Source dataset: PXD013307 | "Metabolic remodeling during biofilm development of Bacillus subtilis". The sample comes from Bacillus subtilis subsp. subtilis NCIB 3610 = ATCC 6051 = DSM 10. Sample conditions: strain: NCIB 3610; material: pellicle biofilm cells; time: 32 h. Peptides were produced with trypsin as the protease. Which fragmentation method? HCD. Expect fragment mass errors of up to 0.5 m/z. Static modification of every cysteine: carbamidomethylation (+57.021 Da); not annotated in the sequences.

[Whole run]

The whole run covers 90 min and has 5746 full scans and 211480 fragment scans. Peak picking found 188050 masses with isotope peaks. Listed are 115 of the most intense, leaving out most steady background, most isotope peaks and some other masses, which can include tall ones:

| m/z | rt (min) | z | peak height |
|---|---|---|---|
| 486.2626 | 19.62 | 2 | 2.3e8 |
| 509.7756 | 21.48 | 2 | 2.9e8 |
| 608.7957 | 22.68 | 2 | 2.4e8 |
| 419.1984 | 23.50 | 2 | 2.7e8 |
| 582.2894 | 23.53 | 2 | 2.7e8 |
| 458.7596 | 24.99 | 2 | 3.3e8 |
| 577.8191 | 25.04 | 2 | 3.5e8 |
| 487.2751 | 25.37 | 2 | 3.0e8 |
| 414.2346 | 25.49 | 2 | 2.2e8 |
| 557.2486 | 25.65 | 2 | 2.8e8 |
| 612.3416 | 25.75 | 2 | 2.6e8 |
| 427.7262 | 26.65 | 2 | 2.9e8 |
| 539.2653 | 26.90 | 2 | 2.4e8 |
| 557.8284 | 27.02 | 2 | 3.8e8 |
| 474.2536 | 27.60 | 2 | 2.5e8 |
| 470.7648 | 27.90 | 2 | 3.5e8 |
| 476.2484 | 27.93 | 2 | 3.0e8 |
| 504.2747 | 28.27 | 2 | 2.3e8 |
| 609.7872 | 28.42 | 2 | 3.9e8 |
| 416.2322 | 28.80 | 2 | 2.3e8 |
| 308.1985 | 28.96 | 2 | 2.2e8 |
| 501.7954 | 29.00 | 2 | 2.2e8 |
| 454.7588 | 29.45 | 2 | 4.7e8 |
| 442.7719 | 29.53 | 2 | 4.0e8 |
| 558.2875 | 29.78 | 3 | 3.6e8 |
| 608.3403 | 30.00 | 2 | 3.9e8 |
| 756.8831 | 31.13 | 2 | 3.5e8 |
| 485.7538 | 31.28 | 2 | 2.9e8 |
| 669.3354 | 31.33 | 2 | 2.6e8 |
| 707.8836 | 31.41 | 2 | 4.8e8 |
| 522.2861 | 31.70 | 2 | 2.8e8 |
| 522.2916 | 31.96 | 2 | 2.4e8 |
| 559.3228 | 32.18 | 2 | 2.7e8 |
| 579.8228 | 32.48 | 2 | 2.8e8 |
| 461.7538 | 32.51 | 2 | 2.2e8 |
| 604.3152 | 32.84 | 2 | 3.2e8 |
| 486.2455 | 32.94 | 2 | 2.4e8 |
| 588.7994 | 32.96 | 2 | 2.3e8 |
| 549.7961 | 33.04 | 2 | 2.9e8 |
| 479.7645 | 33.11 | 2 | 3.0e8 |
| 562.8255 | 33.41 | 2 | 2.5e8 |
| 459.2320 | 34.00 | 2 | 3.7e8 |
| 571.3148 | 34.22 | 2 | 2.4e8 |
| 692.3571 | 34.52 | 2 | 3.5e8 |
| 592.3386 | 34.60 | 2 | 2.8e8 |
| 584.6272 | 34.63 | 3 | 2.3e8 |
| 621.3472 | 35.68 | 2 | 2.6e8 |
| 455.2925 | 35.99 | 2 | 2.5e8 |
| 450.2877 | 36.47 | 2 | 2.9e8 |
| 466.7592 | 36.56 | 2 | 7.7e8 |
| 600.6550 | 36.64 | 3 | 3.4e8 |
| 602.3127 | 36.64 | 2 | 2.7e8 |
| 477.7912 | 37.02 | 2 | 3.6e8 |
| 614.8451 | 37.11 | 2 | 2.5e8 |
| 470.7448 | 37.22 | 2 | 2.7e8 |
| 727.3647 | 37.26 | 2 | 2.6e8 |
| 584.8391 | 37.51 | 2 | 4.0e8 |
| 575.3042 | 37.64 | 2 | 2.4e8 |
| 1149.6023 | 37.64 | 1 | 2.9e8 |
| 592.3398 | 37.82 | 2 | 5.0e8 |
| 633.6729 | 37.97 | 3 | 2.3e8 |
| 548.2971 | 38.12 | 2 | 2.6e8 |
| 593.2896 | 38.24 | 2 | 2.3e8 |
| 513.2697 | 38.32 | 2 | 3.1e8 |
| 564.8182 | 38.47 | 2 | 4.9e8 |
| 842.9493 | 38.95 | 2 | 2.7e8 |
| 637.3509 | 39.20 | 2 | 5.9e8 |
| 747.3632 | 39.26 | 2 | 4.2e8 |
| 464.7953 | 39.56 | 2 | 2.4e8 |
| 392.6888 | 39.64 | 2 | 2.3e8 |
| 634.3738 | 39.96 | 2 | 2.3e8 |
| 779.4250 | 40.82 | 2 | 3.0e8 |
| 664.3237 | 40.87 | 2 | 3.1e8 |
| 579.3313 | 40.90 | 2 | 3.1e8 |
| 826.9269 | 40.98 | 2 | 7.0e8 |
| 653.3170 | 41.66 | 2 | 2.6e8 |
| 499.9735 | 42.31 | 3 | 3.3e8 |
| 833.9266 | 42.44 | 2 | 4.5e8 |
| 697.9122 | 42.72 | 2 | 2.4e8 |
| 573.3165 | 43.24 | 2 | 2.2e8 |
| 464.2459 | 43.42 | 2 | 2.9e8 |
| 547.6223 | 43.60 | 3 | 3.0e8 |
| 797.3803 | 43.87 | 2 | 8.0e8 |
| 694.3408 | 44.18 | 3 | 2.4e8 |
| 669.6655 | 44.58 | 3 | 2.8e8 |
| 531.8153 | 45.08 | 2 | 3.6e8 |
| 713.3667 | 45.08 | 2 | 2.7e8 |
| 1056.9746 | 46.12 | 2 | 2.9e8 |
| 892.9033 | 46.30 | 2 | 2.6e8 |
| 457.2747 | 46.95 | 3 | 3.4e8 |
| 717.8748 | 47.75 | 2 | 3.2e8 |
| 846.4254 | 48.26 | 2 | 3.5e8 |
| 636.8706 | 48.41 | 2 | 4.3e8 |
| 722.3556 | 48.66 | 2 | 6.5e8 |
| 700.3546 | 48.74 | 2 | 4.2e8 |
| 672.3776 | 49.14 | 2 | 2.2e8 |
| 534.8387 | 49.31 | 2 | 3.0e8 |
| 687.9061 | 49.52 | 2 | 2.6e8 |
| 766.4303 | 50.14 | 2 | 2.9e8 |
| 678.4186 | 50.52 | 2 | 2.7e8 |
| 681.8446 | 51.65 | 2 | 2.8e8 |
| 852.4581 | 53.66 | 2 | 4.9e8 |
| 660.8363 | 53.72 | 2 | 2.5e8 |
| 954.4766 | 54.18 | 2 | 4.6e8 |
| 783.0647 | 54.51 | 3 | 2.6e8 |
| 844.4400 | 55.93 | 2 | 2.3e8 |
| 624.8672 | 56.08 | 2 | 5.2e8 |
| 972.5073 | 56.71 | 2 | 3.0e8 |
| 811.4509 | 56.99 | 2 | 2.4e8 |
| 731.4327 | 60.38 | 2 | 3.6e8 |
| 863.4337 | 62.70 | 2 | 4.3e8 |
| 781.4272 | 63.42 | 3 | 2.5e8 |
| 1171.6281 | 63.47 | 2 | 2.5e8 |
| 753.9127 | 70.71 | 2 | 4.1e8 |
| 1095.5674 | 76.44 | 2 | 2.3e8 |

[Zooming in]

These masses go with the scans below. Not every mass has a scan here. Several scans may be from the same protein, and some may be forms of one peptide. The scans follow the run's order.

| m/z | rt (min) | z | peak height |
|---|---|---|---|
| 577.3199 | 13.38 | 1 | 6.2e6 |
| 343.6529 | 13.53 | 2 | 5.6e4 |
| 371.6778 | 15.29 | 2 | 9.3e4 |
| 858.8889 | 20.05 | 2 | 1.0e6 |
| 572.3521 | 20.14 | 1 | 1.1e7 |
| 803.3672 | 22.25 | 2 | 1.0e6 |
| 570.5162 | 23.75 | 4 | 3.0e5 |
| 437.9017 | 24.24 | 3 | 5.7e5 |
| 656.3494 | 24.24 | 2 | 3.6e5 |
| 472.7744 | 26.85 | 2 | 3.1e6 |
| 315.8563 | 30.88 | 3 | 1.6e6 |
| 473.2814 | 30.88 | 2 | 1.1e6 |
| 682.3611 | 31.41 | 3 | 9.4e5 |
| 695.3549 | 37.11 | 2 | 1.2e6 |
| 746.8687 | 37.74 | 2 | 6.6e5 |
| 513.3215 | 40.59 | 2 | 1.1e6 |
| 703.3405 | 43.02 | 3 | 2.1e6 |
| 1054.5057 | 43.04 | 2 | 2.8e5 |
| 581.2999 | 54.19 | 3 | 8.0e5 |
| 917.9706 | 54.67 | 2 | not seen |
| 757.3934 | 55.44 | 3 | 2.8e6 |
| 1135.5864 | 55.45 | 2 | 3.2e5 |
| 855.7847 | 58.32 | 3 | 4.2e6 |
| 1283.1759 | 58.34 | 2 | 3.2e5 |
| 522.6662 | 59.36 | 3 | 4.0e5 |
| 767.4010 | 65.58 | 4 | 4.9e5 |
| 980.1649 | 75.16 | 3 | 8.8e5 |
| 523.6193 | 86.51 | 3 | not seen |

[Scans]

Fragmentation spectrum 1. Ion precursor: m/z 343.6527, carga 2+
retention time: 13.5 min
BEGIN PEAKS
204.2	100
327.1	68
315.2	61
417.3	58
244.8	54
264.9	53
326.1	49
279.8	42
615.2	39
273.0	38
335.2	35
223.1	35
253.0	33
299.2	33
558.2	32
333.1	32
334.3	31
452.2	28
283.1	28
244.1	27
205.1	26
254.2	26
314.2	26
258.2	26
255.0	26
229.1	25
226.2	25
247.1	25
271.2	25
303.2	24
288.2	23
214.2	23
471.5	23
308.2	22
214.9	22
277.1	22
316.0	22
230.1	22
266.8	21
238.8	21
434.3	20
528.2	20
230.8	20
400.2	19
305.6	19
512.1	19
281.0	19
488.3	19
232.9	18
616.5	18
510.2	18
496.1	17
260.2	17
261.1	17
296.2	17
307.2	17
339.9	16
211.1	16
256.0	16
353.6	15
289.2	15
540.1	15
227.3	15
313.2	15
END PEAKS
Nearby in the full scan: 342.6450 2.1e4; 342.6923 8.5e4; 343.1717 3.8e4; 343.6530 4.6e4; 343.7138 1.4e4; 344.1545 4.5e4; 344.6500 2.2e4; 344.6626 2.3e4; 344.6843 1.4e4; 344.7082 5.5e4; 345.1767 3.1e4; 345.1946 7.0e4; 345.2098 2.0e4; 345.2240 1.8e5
Candidates, best first: not identified

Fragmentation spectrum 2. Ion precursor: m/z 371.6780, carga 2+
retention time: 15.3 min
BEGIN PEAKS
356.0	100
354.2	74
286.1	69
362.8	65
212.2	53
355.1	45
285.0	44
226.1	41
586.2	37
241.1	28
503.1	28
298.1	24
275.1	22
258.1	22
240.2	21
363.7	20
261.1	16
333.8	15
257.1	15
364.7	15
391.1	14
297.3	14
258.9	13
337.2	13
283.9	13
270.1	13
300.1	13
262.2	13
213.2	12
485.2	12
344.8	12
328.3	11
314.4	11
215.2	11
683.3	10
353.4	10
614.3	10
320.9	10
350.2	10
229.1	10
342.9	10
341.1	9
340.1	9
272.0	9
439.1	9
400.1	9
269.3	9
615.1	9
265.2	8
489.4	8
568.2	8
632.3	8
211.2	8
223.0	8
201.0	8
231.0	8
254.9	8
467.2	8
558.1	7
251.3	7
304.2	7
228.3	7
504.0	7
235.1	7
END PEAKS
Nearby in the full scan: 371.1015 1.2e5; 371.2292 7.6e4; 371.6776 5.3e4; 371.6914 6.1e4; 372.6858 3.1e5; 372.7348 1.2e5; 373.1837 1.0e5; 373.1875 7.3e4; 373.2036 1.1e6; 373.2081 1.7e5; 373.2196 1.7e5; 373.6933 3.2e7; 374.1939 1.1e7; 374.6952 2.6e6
Candidates, best first:
#1 THDNGAK	toss-up
Interpreted peaks: y2-NH3 at 201.0, a2 at 211.2, y3 at 275.1, b3 at 354.2, prec-H2O²⁺ at 362.8

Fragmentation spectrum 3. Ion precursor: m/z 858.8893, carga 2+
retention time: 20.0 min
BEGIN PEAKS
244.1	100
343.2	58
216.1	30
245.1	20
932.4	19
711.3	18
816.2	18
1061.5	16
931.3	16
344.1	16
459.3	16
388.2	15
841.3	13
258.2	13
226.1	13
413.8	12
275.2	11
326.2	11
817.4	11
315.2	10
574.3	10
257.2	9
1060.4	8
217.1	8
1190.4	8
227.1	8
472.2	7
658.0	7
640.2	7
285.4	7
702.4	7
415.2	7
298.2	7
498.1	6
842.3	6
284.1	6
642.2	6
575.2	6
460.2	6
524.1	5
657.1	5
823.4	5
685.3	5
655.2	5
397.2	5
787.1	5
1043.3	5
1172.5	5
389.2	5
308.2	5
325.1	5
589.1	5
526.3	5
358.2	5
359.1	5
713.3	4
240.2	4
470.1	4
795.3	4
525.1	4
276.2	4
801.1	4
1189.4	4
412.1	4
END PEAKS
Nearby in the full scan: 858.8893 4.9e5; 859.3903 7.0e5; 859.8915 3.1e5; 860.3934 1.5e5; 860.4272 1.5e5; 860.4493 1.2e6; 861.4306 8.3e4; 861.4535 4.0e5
Candidates, best first: no confident match

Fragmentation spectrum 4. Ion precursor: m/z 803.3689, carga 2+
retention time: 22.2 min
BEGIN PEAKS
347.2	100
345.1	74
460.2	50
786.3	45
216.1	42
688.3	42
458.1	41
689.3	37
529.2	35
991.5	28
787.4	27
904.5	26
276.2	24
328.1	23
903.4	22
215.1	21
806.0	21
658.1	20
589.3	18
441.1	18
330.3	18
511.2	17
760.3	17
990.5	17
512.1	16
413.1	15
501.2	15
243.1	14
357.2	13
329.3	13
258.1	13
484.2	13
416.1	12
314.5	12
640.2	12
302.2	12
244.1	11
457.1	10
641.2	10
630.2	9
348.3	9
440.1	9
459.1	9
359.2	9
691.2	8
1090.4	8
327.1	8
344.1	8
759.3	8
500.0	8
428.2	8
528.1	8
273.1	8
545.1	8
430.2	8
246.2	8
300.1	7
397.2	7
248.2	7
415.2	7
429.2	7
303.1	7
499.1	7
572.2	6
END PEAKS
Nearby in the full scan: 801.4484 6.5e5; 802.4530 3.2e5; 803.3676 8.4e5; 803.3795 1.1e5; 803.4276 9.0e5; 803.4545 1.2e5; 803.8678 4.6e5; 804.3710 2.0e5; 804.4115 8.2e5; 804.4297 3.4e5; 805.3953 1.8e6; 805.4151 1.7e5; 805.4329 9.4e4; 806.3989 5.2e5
Candidates, best first:
#1 SQGEDVSPDSNIETK	very likely
Interpreted peaks: b2 at 216.1, y2 at 248.2, b3 at 273.1, y3-H2O at 359.2, b5-H2O at 499.1, b5-NH3 at 500.0, y6 at 691.2, y8 at 903.4, y9 at 990.5

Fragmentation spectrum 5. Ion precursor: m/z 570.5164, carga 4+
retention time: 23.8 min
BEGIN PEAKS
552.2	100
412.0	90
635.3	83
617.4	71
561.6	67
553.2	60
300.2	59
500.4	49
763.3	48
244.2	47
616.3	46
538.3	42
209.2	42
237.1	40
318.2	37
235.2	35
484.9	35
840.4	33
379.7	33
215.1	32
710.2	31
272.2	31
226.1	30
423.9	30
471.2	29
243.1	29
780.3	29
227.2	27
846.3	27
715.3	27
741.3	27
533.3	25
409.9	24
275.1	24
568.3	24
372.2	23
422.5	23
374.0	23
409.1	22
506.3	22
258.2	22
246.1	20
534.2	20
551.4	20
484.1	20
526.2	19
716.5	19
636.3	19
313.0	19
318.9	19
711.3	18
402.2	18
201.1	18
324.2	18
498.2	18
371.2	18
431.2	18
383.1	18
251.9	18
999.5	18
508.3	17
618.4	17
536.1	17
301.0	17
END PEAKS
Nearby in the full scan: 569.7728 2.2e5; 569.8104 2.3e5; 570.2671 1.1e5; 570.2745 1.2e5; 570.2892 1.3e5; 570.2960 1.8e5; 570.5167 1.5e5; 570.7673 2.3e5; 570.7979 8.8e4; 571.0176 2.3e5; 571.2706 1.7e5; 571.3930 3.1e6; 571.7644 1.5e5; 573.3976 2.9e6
Candidates, best first:
#1 MNAHNTFDDPHHVKPESFR	near certain
Interpreted peaks: b2 at 246.1, y5²⁺ at 318.2, y9³⁺ at 379.7, y3 at 409.1, y10³⁺ at 412.0, y4 at 538.3, b5 at 568.3, y10²⁺ at 617.4, y5 at 635.3, y5 13C at 636.3, y6 at 763.3, y8 at 999.5

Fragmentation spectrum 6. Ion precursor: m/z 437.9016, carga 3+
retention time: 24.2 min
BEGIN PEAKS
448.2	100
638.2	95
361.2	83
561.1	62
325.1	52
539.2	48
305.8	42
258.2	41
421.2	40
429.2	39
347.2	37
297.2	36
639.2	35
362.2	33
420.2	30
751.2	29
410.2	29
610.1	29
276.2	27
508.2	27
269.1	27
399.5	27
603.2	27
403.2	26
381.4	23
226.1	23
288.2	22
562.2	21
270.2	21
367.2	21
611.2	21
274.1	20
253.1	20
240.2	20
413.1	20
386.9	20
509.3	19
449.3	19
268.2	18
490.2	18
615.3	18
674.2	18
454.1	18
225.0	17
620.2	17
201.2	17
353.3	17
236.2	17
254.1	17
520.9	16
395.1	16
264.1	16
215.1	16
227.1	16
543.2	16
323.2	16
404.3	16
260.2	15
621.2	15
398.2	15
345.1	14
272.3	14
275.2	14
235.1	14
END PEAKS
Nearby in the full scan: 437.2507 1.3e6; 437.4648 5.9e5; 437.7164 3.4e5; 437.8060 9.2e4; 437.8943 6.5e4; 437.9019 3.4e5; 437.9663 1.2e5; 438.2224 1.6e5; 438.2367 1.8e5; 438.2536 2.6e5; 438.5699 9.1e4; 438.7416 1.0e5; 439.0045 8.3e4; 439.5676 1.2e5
Candidates, best first:
#1 AADHSGVILTAEK	near certain
Interpreted peaks: b3 at 258.2, y2 at 276.2, y3 at 347.2, b4 at 395.1, y4 at 448.2, y4 13C at 449.3, b6 at 539.2, y5 at 561.1, y5 13C at 562.2, b7 at 638.2, b7 13C at 639.2, b8 at 751.2

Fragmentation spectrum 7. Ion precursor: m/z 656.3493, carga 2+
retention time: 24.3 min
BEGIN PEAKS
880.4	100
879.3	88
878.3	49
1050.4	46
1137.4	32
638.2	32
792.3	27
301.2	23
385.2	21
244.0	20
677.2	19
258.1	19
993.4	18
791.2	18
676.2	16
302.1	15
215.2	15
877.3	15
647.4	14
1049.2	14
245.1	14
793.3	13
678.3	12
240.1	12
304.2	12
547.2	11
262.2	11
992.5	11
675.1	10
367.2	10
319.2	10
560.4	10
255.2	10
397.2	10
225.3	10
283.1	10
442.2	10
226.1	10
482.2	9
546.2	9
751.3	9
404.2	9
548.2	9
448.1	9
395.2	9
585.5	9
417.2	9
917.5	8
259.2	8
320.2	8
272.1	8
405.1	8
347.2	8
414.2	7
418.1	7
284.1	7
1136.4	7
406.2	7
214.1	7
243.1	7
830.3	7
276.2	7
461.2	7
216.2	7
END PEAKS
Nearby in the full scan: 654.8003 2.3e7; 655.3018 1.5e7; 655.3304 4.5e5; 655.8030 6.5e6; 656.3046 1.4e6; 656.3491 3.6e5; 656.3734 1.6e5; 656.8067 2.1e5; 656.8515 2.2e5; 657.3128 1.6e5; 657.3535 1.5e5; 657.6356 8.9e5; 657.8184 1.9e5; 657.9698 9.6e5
Same neutral mass as scan 6, at another charge and at about the same time. Recurring here: scan 6's b3, b4, b7, b8, y2, y3 and y4.
Candidates, best first:
#1 AADHSGVILTAEK	very likely
Interpreted peaks: b3-H2O at 240.1, b3 at 258.1, y2 at 276.2, y3 at 347.2, a4 at 367.2, b4 at 395.2, y4 at 448.1, b5 at 482.2, y11²⁺ at 585.5, b7 at 638.2, prec-H2O²⁺ at 647.4, b8 at 751.3, y9 at 917.5

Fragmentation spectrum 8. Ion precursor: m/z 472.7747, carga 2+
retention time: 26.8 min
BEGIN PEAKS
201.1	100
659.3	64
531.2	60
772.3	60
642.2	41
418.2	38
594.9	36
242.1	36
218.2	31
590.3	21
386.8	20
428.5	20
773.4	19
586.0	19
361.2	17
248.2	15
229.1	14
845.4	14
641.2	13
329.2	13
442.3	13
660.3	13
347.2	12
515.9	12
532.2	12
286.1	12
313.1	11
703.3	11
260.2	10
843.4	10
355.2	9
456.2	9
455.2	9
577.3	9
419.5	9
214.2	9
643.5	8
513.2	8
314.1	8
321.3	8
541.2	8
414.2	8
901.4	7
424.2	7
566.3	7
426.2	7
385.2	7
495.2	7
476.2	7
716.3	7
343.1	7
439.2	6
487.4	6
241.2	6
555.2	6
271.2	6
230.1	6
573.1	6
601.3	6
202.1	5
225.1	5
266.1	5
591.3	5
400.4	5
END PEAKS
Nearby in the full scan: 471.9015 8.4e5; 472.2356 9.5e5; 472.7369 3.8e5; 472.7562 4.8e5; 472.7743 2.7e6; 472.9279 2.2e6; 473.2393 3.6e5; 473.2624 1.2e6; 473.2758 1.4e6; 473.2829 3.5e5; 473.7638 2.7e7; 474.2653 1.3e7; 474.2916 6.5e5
Candidates, best first:
#1 TAIQIAEAK	near certain
Interpreted peaks: y2 at 218.2, y5²⁺ at 266.1, b3 at 286.1, y3-H2O at 329.2, y3 at 347.2, y7²⁺ at 386.8, b4 at 414.2, y4 at 418.2, y5-H2O at 513.2, y5 at 531.2, y5 13C at 532.2, y6-H2O at 641.2, y6 at 659.3, y6 13C at 660.3, y7 at 772.3, y7 13C at 773.4, y8 at 843.4

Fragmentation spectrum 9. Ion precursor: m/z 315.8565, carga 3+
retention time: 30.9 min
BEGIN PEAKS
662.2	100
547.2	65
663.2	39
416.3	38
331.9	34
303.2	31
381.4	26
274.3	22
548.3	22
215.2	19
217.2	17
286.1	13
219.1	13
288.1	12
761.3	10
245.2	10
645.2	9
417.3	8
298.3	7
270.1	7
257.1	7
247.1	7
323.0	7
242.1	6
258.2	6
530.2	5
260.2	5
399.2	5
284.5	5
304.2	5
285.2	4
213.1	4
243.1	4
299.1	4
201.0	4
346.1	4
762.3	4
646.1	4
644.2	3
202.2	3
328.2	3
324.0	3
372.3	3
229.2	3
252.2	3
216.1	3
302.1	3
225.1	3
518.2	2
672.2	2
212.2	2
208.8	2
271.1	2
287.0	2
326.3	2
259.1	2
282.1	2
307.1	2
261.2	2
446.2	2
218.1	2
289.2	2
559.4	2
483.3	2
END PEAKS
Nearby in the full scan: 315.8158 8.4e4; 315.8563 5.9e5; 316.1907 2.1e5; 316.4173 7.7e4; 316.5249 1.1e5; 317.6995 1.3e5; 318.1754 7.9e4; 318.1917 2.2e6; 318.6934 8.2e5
Candidates, best first:
#1 AIVDMIKR	very likely
Interpreted peaks: y4²⁺ at 274.3, y2-NH3 at 286.1, y2 at 303.2, y5²⁺ at 331.9, y6²⁺ at 381.4, y3 at 416.3, y3 13C at 417.3, b5 at 530.2, y4 at 547.2, y4 13C at 548.3, y5 at 662.2, y5 13C at 663.2, y6 at 761.3, y6 13C at 762.3

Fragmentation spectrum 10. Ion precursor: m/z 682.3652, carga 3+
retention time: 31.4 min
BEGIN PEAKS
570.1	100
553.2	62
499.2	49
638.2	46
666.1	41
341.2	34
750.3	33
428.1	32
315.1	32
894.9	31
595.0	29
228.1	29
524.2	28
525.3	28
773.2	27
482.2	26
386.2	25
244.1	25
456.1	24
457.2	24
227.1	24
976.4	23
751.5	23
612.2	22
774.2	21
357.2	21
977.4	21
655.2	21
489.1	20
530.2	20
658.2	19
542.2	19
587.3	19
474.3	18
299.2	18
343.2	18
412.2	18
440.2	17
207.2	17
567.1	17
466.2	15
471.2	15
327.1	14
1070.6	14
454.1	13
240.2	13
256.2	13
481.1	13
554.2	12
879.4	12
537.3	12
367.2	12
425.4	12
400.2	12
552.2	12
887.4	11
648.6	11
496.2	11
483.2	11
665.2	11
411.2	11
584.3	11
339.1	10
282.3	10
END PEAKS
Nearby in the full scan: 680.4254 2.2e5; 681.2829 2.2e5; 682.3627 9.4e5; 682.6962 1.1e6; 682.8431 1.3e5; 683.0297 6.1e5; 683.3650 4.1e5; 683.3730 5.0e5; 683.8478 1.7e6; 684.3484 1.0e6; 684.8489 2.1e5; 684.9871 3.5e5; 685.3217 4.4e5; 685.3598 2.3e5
Candidates, best first:
#1 EKIERDPSNPEYIVTVR	very likely
Interpreted peaks: b2-H2O at 240.2, y2-H2O at 256.2, a3 at 343.2, y3-H2O or b9³⁺ at 357.2, b6²⁺ at 386.2, y4 at 474.3, b4-H2O at 482.2, b4-H2O 13C at 483.2, y8²⁺ at 489.1, y5 at 587.3, y11²⁺ at 638.2, b11²⁺ at 648.6, y6 at 750.3, y7 at 879.4, y15²⁺ at 894.9, y8 at 976.4

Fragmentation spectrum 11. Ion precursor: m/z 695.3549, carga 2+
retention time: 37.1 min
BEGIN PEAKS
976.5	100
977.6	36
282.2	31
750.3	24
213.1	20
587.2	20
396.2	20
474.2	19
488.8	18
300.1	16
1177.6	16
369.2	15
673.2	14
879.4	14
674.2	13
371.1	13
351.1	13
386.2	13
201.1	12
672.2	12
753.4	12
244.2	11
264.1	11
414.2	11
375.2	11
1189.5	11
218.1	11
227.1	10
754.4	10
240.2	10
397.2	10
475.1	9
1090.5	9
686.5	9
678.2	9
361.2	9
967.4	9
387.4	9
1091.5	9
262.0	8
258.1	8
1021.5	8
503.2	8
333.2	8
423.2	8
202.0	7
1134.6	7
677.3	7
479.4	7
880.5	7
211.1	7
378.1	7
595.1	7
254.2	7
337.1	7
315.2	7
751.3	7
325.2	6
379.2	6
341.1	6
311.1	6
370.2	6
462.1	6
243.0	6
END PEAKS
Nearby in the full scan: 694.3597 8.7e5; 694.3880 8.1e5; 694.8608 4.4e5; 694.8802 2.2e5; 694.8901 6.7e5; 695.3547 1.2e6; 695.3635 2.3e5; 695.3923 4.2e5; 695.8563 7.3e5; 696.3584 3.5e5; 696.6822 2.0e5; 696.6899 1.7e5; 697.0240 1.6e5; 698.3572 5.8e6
Against scan 10, this peptide measures about 655.38 Da lighter. Shared peaks include that scan's y4, y5, y6, y7, y8 and y8²⁺.
Candidates, best first:
#1 DPSNPEYIVTVR	near certain
Interpreted peaks: b2 at 213.1, b3-H2O at 282.2, b3 at 300.1, y3 at 375.2, a4 at 386.2, b4-H2O at 396.2, b4 at 414.2, y4 at 474.2, y8²⁺ at 488.8, y5 at 587.2, prec-H2O²⁺ at 686.5, y6 at 750.3, y6 13C at 751.3, y7 at 879.4, y7 13C at 880.5, y8 at 976.5, y8 13C at 977.6, y9 at 1090.5, y10 at 1177.6

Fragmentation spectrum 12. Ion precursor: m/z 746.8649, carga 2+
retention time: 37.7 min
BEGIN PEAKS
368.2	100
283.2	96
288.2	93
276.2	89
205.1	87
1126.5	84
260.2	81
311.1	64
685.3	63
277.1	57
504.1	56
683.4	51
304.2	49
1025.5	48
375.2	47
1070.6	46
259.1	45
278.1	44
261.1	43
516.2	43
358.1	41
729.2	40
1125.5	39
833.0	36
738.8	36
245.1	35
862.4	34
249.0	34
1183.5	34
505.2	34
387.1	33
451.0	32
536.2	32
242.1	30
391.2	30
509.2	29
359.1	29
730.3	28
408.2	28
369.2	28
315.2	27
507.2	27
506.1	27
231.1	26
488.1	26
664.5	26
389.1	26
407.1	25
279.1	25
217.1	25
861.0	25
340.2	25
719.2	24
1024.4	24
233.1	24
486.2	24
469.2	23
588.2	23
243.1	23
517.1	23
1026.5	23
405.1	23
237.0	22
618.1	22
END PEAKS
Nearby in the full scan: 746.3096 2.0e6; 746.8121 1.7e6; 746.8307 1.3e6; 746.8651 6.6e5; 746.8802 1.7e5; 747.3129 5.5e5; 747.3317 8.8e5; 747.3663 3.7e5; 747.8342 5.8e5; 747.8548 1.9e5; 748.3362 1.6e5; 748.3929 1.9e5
Candidates, best first:
#1 M[+15.9949]ENASILIVDDEK	very likely
Interpreted peaks: a2 at 249.0, y2 at 276.2, y3 or b3 at 391.2, y5-NH3 at 588.2, y12-H2O²⁺ at 664.5

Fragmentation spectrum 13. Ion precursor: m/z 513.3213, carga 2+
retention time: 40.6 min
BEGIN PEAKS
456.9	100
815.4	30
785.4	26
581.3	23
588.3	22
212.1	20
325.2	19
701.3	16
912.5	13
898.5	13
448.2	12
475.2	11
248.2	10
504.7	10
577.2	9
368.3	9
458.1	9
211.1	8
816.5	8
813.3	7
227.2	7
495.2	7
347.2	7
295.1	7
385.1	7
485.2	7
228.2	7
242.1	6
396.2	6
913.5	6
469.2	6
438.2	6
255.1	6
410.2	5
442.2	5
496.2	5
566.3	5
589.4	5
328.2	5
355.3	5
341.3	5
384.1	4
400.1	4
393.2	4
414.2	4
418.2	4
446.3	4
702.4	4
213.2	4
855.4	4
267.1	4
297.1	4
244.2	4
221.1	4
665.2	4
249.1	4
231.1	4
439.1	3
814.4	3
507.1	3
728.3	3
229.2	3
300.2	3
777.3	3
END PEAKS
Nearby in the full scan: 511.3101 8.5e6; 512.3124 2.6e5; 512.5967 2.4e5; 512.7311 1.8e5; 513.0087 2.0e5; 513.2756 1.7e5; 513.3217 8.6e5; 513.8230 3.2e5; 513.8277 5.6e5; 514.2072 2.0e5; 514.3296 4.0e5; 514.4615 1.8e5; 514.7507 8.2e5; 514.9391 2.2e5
Candidates, best first:
#1 LPNIIQVTK	near certain
Interpreted peaks: b2 at 211.1, y2-NH3 at 231.1, y2 at 248.2, a3 at 297.1, b3 at 325.2, y3 at 347.2, a4 at 410.2, b4 at 438.2, y8²⁺ at 456.9, y4-NH3 at 458.1, y4 at 475.2, y5 at 588.3, y5 13C at 589.4, y6 at 701.3, y6 13C at 702.4, y7 at 815.4, y7 13C at 816.5, y8 at 912.5, y8 13C at 913.5

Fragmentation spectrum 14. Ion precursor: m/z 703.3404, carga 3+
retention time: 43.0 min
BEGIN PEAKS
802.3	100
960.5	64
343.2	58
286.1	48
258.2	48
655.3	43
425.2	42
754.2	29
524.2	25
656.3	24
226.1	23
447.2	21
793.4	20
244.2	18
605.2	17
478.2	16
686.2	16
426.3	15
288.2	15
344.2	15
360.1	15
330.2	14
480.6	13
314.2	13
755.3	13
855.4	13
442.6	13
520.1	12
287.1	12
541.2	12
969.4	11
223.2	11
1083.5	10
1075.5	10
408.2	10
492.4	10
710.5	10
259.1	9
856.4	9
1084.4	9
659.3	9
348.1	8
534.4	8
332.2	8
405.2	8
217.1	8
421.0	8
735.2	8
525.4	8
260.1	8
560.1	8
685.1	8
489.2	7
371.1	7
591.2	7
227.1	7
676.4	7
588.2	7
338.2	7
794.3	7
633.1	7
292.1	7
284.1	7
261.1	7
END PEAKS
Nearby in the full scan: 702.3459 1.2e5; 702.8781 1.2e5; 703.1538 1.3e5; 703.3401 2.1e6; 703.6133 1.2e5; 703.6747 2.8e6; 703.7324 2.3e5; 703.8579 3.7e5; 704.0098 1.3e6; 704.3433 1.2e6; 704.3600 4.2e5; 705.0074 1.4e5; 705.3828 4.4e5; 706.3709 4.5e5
Candidates, best first:
#1 VWGYPSYGDNNTVMVHIR	near certain
Interpreted peaks: a2 at 258.2, b2 at 286.1, y2 at 288.2, b3 at 343.2, y3-NH3 at 408.2, y3 at 425.2, y3 13C at 426.3, a4 at 478.2, b4-NH3 at 489.2, y4 at 524.2, y4 13C at 525.4, y5 at 655.3, y5 13C at 656.3, y6 at 754.2, y6 13C at 755.3, y14²⁺ at 802.3, y7 at 855.4, y7 13C at 856.4, y8 at 969.4, y9 at 1083.5, y9 13C at 1084.4

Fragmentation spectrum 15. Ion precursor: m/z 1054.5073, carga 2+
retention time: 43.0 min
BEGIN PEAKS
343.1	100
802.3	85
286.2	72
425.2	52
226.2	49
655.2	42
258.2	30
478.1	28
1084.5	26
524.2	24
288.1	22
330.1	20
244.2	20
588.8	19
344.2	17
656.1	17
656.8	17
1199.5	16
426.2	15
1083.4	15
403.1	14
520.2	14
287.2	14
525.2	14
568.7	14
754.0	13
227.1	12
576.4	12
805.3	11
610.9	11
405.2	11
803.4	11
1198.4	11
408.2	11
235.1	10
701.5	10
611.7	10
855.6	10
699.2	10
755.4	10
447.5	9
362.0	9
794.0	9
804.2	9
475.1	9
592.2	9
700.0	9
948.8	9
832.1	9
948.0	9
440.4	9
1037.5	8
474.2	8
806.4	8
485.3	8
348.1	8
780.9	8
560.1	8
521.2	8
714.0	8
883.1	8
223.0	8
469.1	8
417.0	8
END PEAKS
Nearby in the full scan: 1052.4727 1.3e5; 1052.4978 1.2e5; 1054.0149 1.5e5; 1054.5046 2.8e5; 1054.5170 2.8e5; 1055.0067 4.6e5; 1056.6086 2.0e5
Same neutral mass as scan 14, in a different charge state and at about the same time. The peaks in common include scan 14's b3, y2, y3, y4, y5, y7, y9 and y14²⁺.
Candidates, best first:
#1 VWGYPSYGDNNTVMVHIR	near certain
Interpreted peaks: a2 at 258.2, b2 at 286.2, y2 at 288.1, b3 at 343.1, y3-NH3 at 408.2, y3 at 425.2, y3 13C at 426.2, a4 at 478.1, y4 at 524.2, y5 at 655.2, y5 13C at 656.1, y14²⁺ at 802.3, y7 at 855.6, y9 at 1083.4, y10 at 1198.4

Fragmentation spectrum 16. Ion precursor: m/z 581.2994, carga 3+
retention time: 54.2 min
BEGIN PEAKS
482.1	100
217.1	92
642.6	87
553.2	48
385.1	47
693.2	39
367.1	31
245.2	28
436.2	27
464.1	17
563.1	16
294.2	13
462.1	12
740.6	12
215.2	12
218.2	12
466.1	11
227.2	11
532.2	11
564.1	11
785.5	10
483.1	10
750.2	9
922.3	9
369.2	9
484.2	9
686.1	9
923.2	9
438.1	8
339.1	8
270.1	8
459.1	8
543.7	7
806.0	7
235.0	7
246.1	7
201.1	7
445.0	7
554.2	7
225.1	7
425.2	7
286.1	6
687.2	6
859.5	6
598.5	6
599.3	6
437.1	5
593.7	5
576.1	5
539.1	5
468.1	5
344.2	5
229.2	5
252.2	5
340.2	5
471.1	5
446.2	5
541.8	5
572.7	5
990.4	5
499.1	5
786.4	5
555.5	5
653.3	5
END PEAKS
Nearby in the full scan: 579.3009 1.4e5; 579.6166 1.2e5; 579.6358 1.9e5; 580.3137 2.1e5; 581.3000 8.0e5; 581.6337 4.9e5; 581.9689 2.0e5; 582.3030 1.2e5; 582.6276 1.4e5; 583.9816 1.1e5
Candidates, best first:
#1 MLLTPTYHVFNMFK	near certain
Interpreted peaks: a2 at 217.1, b2-H2O at 227.2, b2 at 245.2, y4²⁺ at 270.1, y2 at 294.2, y3 at 425.2, y7²⁺ at 462.1, y10²⁺ at 642.6, y11²⁺ at 693.2, y12-H2O²⁺ at 740.6, y6 at 785.5, y6 13C at 786.4, y13²⁺ at 806.0, y7 at 922.3

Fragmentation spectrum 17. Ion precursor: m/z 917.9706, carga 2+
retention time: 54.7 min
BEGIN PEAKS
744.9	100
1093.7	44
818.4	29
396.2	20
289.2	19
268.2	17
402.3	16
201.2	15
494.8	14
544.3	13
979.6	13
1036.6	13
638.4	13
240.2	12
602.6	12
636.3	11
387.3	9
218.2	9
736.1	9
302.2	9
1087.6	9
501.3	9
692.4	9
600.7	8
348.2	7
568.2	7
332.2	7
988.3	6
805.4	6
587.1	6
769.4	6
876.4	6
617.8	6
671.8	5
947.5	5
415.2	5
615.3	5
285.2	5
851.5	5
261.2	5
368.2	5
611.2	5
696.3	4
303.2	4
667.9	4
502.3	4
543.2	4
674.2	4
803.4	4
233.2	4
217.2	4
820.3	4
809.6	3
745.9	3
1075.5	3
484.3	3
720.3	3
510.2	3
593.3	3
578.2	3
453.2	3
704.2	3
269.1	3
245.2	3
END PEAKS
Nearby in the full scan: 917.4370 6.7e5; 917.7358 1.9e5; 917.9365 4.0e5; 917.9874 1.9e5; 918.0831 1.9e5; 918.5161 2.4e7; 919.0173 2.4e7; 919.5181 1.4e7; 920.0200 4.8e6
Candidates, best first: unknown

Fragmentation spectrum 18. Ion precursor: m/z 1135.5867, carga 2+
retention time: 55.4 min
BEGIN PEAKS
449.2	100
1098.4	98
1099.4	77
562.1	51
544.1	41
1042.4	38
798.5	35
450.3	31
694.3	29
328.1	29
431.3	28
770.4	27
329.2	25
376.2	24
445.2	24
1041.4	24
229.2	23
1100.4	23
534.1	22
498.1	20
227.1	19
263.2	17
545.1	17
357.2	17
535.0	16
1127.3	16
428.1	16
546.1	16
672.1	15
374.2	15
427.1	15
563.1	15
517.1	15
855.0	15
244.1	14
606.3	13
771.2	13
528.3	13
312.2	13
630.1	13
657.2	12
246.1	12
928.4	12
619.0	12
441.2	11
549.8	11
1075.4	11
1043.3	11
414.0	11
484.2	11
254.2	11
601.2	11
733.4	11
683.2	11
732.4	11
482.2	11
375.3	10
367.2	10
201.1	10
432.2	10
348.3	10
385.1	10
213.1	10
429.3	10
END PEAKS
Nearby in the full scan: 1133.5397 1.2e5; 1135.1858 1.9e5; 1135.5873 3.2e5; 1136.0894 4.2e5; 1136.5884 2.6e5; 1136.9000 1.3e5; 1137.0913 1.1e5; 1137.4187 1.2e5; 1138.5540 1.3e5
Candidates, best first:
#1 SVFDIIGPVMIGPSSSHTAGAAR	near certain
Interpreted peaks: y2 at 246.1, y4-NH3 at 357.2, y4 at 374.2, y5-NH3 at 428.1, y5 at 445.2, b4 at 449.2, b4 13C at 450.3, y6-H2O at 528.3, a5 at 534.1, b5-H2O at 544.1, b5-H2O 13C at 545.1, y12²⁺ at 549.8, b5 at 562.1, b5 13C at 563.1, y13²⁺ at 606.3, b6-H2O at 657.2, y7 at 683.2, b7 at 732.4, y8 at 770.4, y8 13C at 771.2, y17²⁺ at 798.5, y18²⁺ at 855.0, b9 at 928.4, y11 or b10-H2O at 1041.4, y21²⁺ at 1042.4, y12 at 1098.4, y12 13C at 1099.4

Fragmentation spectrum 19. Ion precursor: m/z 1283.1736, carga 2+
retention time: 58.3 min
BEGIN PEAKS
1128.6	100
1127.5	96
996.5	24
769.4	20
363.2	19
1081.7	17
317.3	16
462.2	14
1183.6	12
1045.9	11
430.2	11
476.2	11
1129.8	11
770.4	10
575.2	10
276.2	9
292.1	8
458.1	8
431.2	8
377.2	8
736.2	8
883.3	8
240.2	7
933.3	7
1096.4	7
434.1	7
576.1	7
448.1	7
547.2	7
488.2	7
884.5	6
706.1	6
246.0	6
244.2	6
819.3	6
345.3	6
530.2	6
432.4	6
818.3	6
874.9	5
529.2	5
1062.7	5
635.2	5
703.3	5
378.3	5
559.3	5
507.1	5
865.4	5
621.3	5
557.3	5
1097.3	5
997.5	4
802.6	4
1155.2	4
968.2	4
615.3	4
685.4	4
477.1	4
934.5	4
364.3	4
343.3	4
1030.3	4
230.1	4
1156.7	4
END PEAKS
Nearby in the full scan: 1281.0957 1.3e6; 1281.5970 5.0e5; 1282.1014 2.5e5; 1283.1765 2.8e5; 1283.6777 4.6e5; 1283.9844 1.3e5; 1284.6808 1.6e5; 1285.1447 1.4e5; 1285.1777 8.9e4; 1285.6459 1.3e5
Candidates, best first:
#1 LSGFAVGADDYITKPFNPLELAAR	near certain
Interpreted peaks: a3 at 230.1, b3-H2O at 240.2, y2 at 246.0, y3 at 317.3, a4 at 377.2, y4 at 430.2, a5 at 448.1, b5-H2O at 458.1, b5 at 476.2, b5 13C at 477.1, a6 at 547.2, b6-H2O at 557.3, y5 at 559.3, b6 at 575.2, b8-H2O at 685.4, b8 at 703.3, y7 at 769.4, y7 13C at 770.4, b9 at 818.3, y8 at 883.3, b10 at 933.3, b10 13C at 934.5, y19²⁺ at 1045.9, b11 at 1096.4, b11 13C at 1097.3, y10 at 1127.5, y22²⁺ at 1183.6

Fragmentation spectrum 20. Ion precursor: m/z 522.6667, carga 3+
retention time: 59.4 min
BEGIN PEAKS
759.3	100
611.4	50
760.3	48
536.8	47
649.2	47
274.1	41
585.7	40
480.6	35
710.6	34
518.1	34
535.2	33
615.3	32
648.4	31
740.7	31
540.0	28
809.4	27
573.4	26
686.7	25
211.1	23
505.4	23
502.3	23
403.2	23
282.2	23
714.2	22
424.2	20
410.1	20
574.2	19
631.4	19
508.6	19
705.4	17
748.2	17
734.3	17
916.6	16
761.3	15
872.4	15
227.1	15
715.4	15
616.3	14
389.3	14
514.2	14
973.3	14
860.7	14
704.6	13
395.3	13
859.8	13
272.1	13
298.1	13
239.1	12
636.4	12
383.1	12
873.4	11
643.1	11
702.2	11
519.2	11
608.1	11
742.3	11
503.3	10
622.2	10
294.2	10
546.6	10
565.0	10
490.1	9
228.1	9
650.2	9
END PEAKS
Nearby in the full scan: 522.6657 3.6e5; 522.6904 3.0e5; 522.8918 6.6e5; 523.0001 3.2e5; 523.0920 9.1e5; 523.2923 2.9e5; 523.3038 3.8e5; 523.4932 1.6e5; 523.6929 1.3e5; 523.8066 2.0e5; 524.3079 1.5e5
Candidates, best first:
#1 VKLPPMSVVLLTLR	very likely
Interpreted peaks: y3 at 389.3, y4 at 502.3, y4 13C at 503.3, b5 at 535.2, y10²⁺ at 565.0, y5 at 615.3, y5 13C at 616.3, b6-NH3 at 649.2, b6-NH3 13C at 650.2, y6 at 714.2

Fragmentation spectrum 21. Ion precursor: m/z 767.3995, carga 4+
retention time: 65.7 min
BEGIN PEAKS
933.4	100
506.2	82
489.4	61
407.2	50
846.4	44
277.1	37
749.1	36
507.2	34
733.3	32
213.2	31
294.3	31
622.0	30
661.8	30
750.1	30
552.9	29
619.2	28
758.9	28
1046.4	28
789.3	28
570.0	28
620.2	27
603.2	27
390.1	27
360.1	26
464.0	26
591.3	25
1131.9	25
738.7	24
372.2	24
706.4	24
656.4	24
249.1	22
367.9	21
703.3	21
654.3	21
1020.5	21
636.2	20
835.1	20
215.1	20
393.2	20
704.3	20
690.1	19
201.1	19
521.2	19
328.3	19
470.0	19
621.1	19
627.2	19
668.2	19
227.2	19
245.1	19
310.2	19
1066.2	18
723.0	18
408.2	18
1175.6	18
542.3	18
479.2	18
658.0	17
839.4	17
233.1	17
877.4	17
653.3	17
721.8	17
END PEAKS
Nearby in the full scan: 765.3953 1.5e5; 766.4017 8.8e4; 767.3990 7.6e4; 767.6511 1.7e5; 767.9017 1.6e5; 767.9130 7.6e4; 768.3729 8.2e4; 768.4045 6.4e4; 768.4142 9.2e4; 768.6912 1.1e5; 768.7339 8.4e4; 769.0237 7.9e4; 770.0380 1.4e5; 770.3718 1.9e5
Candidates, best first:
#1 KDIGQLALMTIEVDQNIDDHILDELSK	very likely
Interpreted peaks: b6²⁺ at 328.3, b5 at 542.3, y5 at 591.3, b8 at 839.4, y15²⁺ at 877.4

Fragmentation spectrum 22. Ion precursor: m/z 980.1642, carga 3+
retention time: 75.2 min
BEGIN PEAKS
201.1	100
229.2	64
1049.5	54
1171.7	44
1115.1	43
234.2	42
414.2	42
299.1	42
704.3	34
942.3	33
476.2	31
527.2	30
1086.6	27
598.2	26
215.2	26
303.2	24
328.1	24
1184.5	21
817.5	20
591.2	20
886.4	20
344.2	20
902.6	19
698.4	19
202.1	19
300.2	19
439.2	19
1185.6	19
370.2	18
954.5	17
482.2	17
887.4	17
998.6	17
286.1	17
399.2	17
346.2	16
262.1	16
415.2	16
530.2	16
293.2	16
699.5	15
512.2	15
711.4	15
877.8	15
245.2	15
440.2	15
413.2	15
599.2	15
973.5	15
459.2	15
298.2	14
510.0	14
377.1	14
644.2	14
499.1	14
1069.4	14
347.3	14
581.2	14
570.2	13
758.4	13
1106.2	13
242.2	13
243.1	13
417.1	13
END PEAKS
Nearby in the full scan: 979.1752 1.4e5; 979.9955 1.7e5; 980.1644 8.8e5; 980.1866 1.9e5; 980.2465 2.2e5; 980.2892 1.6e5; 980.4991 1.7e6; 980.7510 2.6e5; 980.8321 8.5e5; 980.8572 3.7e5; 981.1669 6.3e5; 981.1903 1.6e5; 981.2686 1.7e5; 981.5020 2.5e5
Against scan 21, the neutral mass is about 128.10 Da lighter. The peaks in common include scan 21's y5. Shifted by that mass: that scan's b5 to 414.2 (b4 here), b8 to 711.4 (b7 here).
Candidates, best first:
#1 DIGQLALMTIEVDQNIDDHILDELSK	near certain
Interpreted peaks: a2 at 201.1, b2 at 229.2, y2 at 234.2, b3 at 286.1, b4 at 414.2, b4 13C at 415.2, y4-NH3 at 459.2, y4 at 476.2, b5 at 527.2, a6 at 570.2, b6-NH3 at 581.2, y5 at 591.2, b6 at 598.2, y6 at 704.3, b7 at 711.4, y7 at 817.5, b16²⁺ or y15²⁺ at 877.8, y16²⁺ at 942.3, y8 at 954.5, y17²⁺ at 998.6, y18²⁺ at 1049.5, y9 at 1069.4, y10 at 1184.5

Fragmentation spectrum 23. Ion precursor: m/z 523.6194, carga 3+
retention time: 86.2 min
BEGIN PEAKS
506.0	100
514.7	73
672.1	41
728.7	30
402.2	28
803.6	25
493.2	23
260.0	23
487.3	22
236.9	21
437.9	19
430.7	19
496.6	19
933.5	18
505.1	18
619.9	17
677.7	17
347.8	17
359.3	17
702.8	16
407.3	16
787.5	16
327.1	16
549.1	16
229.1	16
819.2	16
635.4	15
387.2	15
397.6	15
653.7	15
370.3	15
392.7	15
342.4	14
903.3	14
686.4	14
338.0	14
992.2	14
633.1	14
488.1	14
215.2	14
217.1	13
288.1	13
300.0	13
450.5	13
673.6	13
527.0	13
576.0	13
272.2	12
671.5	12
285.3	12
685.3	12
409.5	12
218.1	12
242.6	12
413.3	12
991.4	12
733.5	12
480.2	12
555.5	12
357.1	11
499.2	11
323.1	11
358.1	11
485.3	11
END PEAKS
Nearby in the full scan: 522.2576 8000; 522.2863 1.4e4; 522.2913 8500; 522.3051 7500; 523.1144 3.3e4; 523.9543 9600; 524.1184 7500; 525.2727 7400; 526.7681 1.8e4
Candidates, best first: no reliable match

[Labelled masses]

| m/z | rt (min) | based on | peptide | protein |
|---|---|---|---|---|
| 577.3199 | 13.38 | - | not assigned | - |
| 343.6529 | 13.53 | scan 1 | not assigned | - |
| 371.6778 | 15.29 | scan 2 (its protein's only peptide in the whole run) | THDNGAK (only a guess) | Uncharacterized protein (A0A8I1WC87), if the peptide is right (rests on one peptide) |
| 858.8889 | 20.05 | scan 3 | not assigned | - |
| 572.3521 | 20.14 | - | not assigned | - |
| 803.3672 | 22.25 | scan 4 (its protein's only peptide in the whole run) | SQGEDVSPDSNIETK | lytA (rests on one peptide) |
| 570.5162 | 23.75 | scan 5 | MNAHNTFDDPHHVKPESFR | abf2 |
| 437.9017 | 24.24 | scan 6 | AADHSGVILTAEK | abf2 |
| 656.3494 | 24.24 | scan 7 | AADHSGVILTAEK | abf2 |
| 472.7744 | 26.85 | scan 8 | TAIQIAEAK | sdaAB |
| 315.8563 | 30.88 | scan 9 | AIVDMIKR | yvrH |
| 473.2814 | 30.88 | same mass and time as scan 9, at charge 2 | AIVDMIKR | yvrH |
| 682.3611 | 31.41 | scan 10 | EKIERDPSNPEYIVTVR | yvrH |
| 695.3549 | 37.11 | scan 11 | DPSNPEYIVTVR | yvrH |
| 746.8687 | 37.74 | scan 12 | M[+15.9949]ENASILIVDDEK | yvrH |
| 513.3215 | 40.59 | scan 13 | LPNIIQVTK | sdaAB |
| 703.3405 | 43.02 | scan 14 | VWGYPSYGDNNTVMVHIR | yvrH |
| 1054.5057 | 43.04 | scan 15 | VWGYPSYGDNNTVMVHIR | yvrH |
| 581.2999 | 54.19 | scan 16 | MLLTPTYHVFNMFK | abf2 |
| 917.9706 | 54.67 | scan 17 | not assigned | - |
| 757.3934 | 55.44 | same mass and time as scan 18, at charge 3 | SVFDIIGPVMIGPSSSHTAGAAR | sdaAB |
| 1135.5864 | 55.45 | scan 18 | SVFDIIGPVMIGPSSSHTAGAAR | sdaAB |
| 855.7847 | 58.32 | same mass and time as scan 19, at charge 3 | LSGFAVGADDYITKPFNPLELAAR | yvrH |
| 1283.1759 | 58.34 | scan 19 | LSGFAVGADDYITKPFNPLELAAR | yvrH |
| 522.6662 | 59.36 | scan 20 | VKLPPMSVVLLTLR | abf2 |
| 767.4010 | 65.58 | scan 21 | KDIGQLALMTIEVDQNIDDHILDELSK | sdaAB |
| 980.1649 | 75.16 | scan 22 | DIGQLALMTIEVDQNIDDHILDELSK | sdaAB |
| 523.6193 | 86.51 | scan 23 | not assigned | - |

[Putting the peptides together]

- Scans 5, 6, 7, 16 and 20: 4 peptides of Intracellular exo-alpha-L-arabinofuranosidase 2 (abf2, P94552). These scans cover residues 360-373, 437-468 and 479-492 of its 495 residues.
- Scans 8, 13, 18, 21 and 22: 5 peptides of Probable L-serine dehydratase, beta chain (sdaAB, O34635). These scans cover residues 5-27, 80-88 and 182-217 of its 220 residues.
- Scans 9, 10, 11, 12, 14, 15 and 19: 6 peptides of Transcriptional regulatory protein YvrH (yvrH, P94504). These scans cover residues 1-21, 91-114, 185-202 and 206-222 of its 237 residues.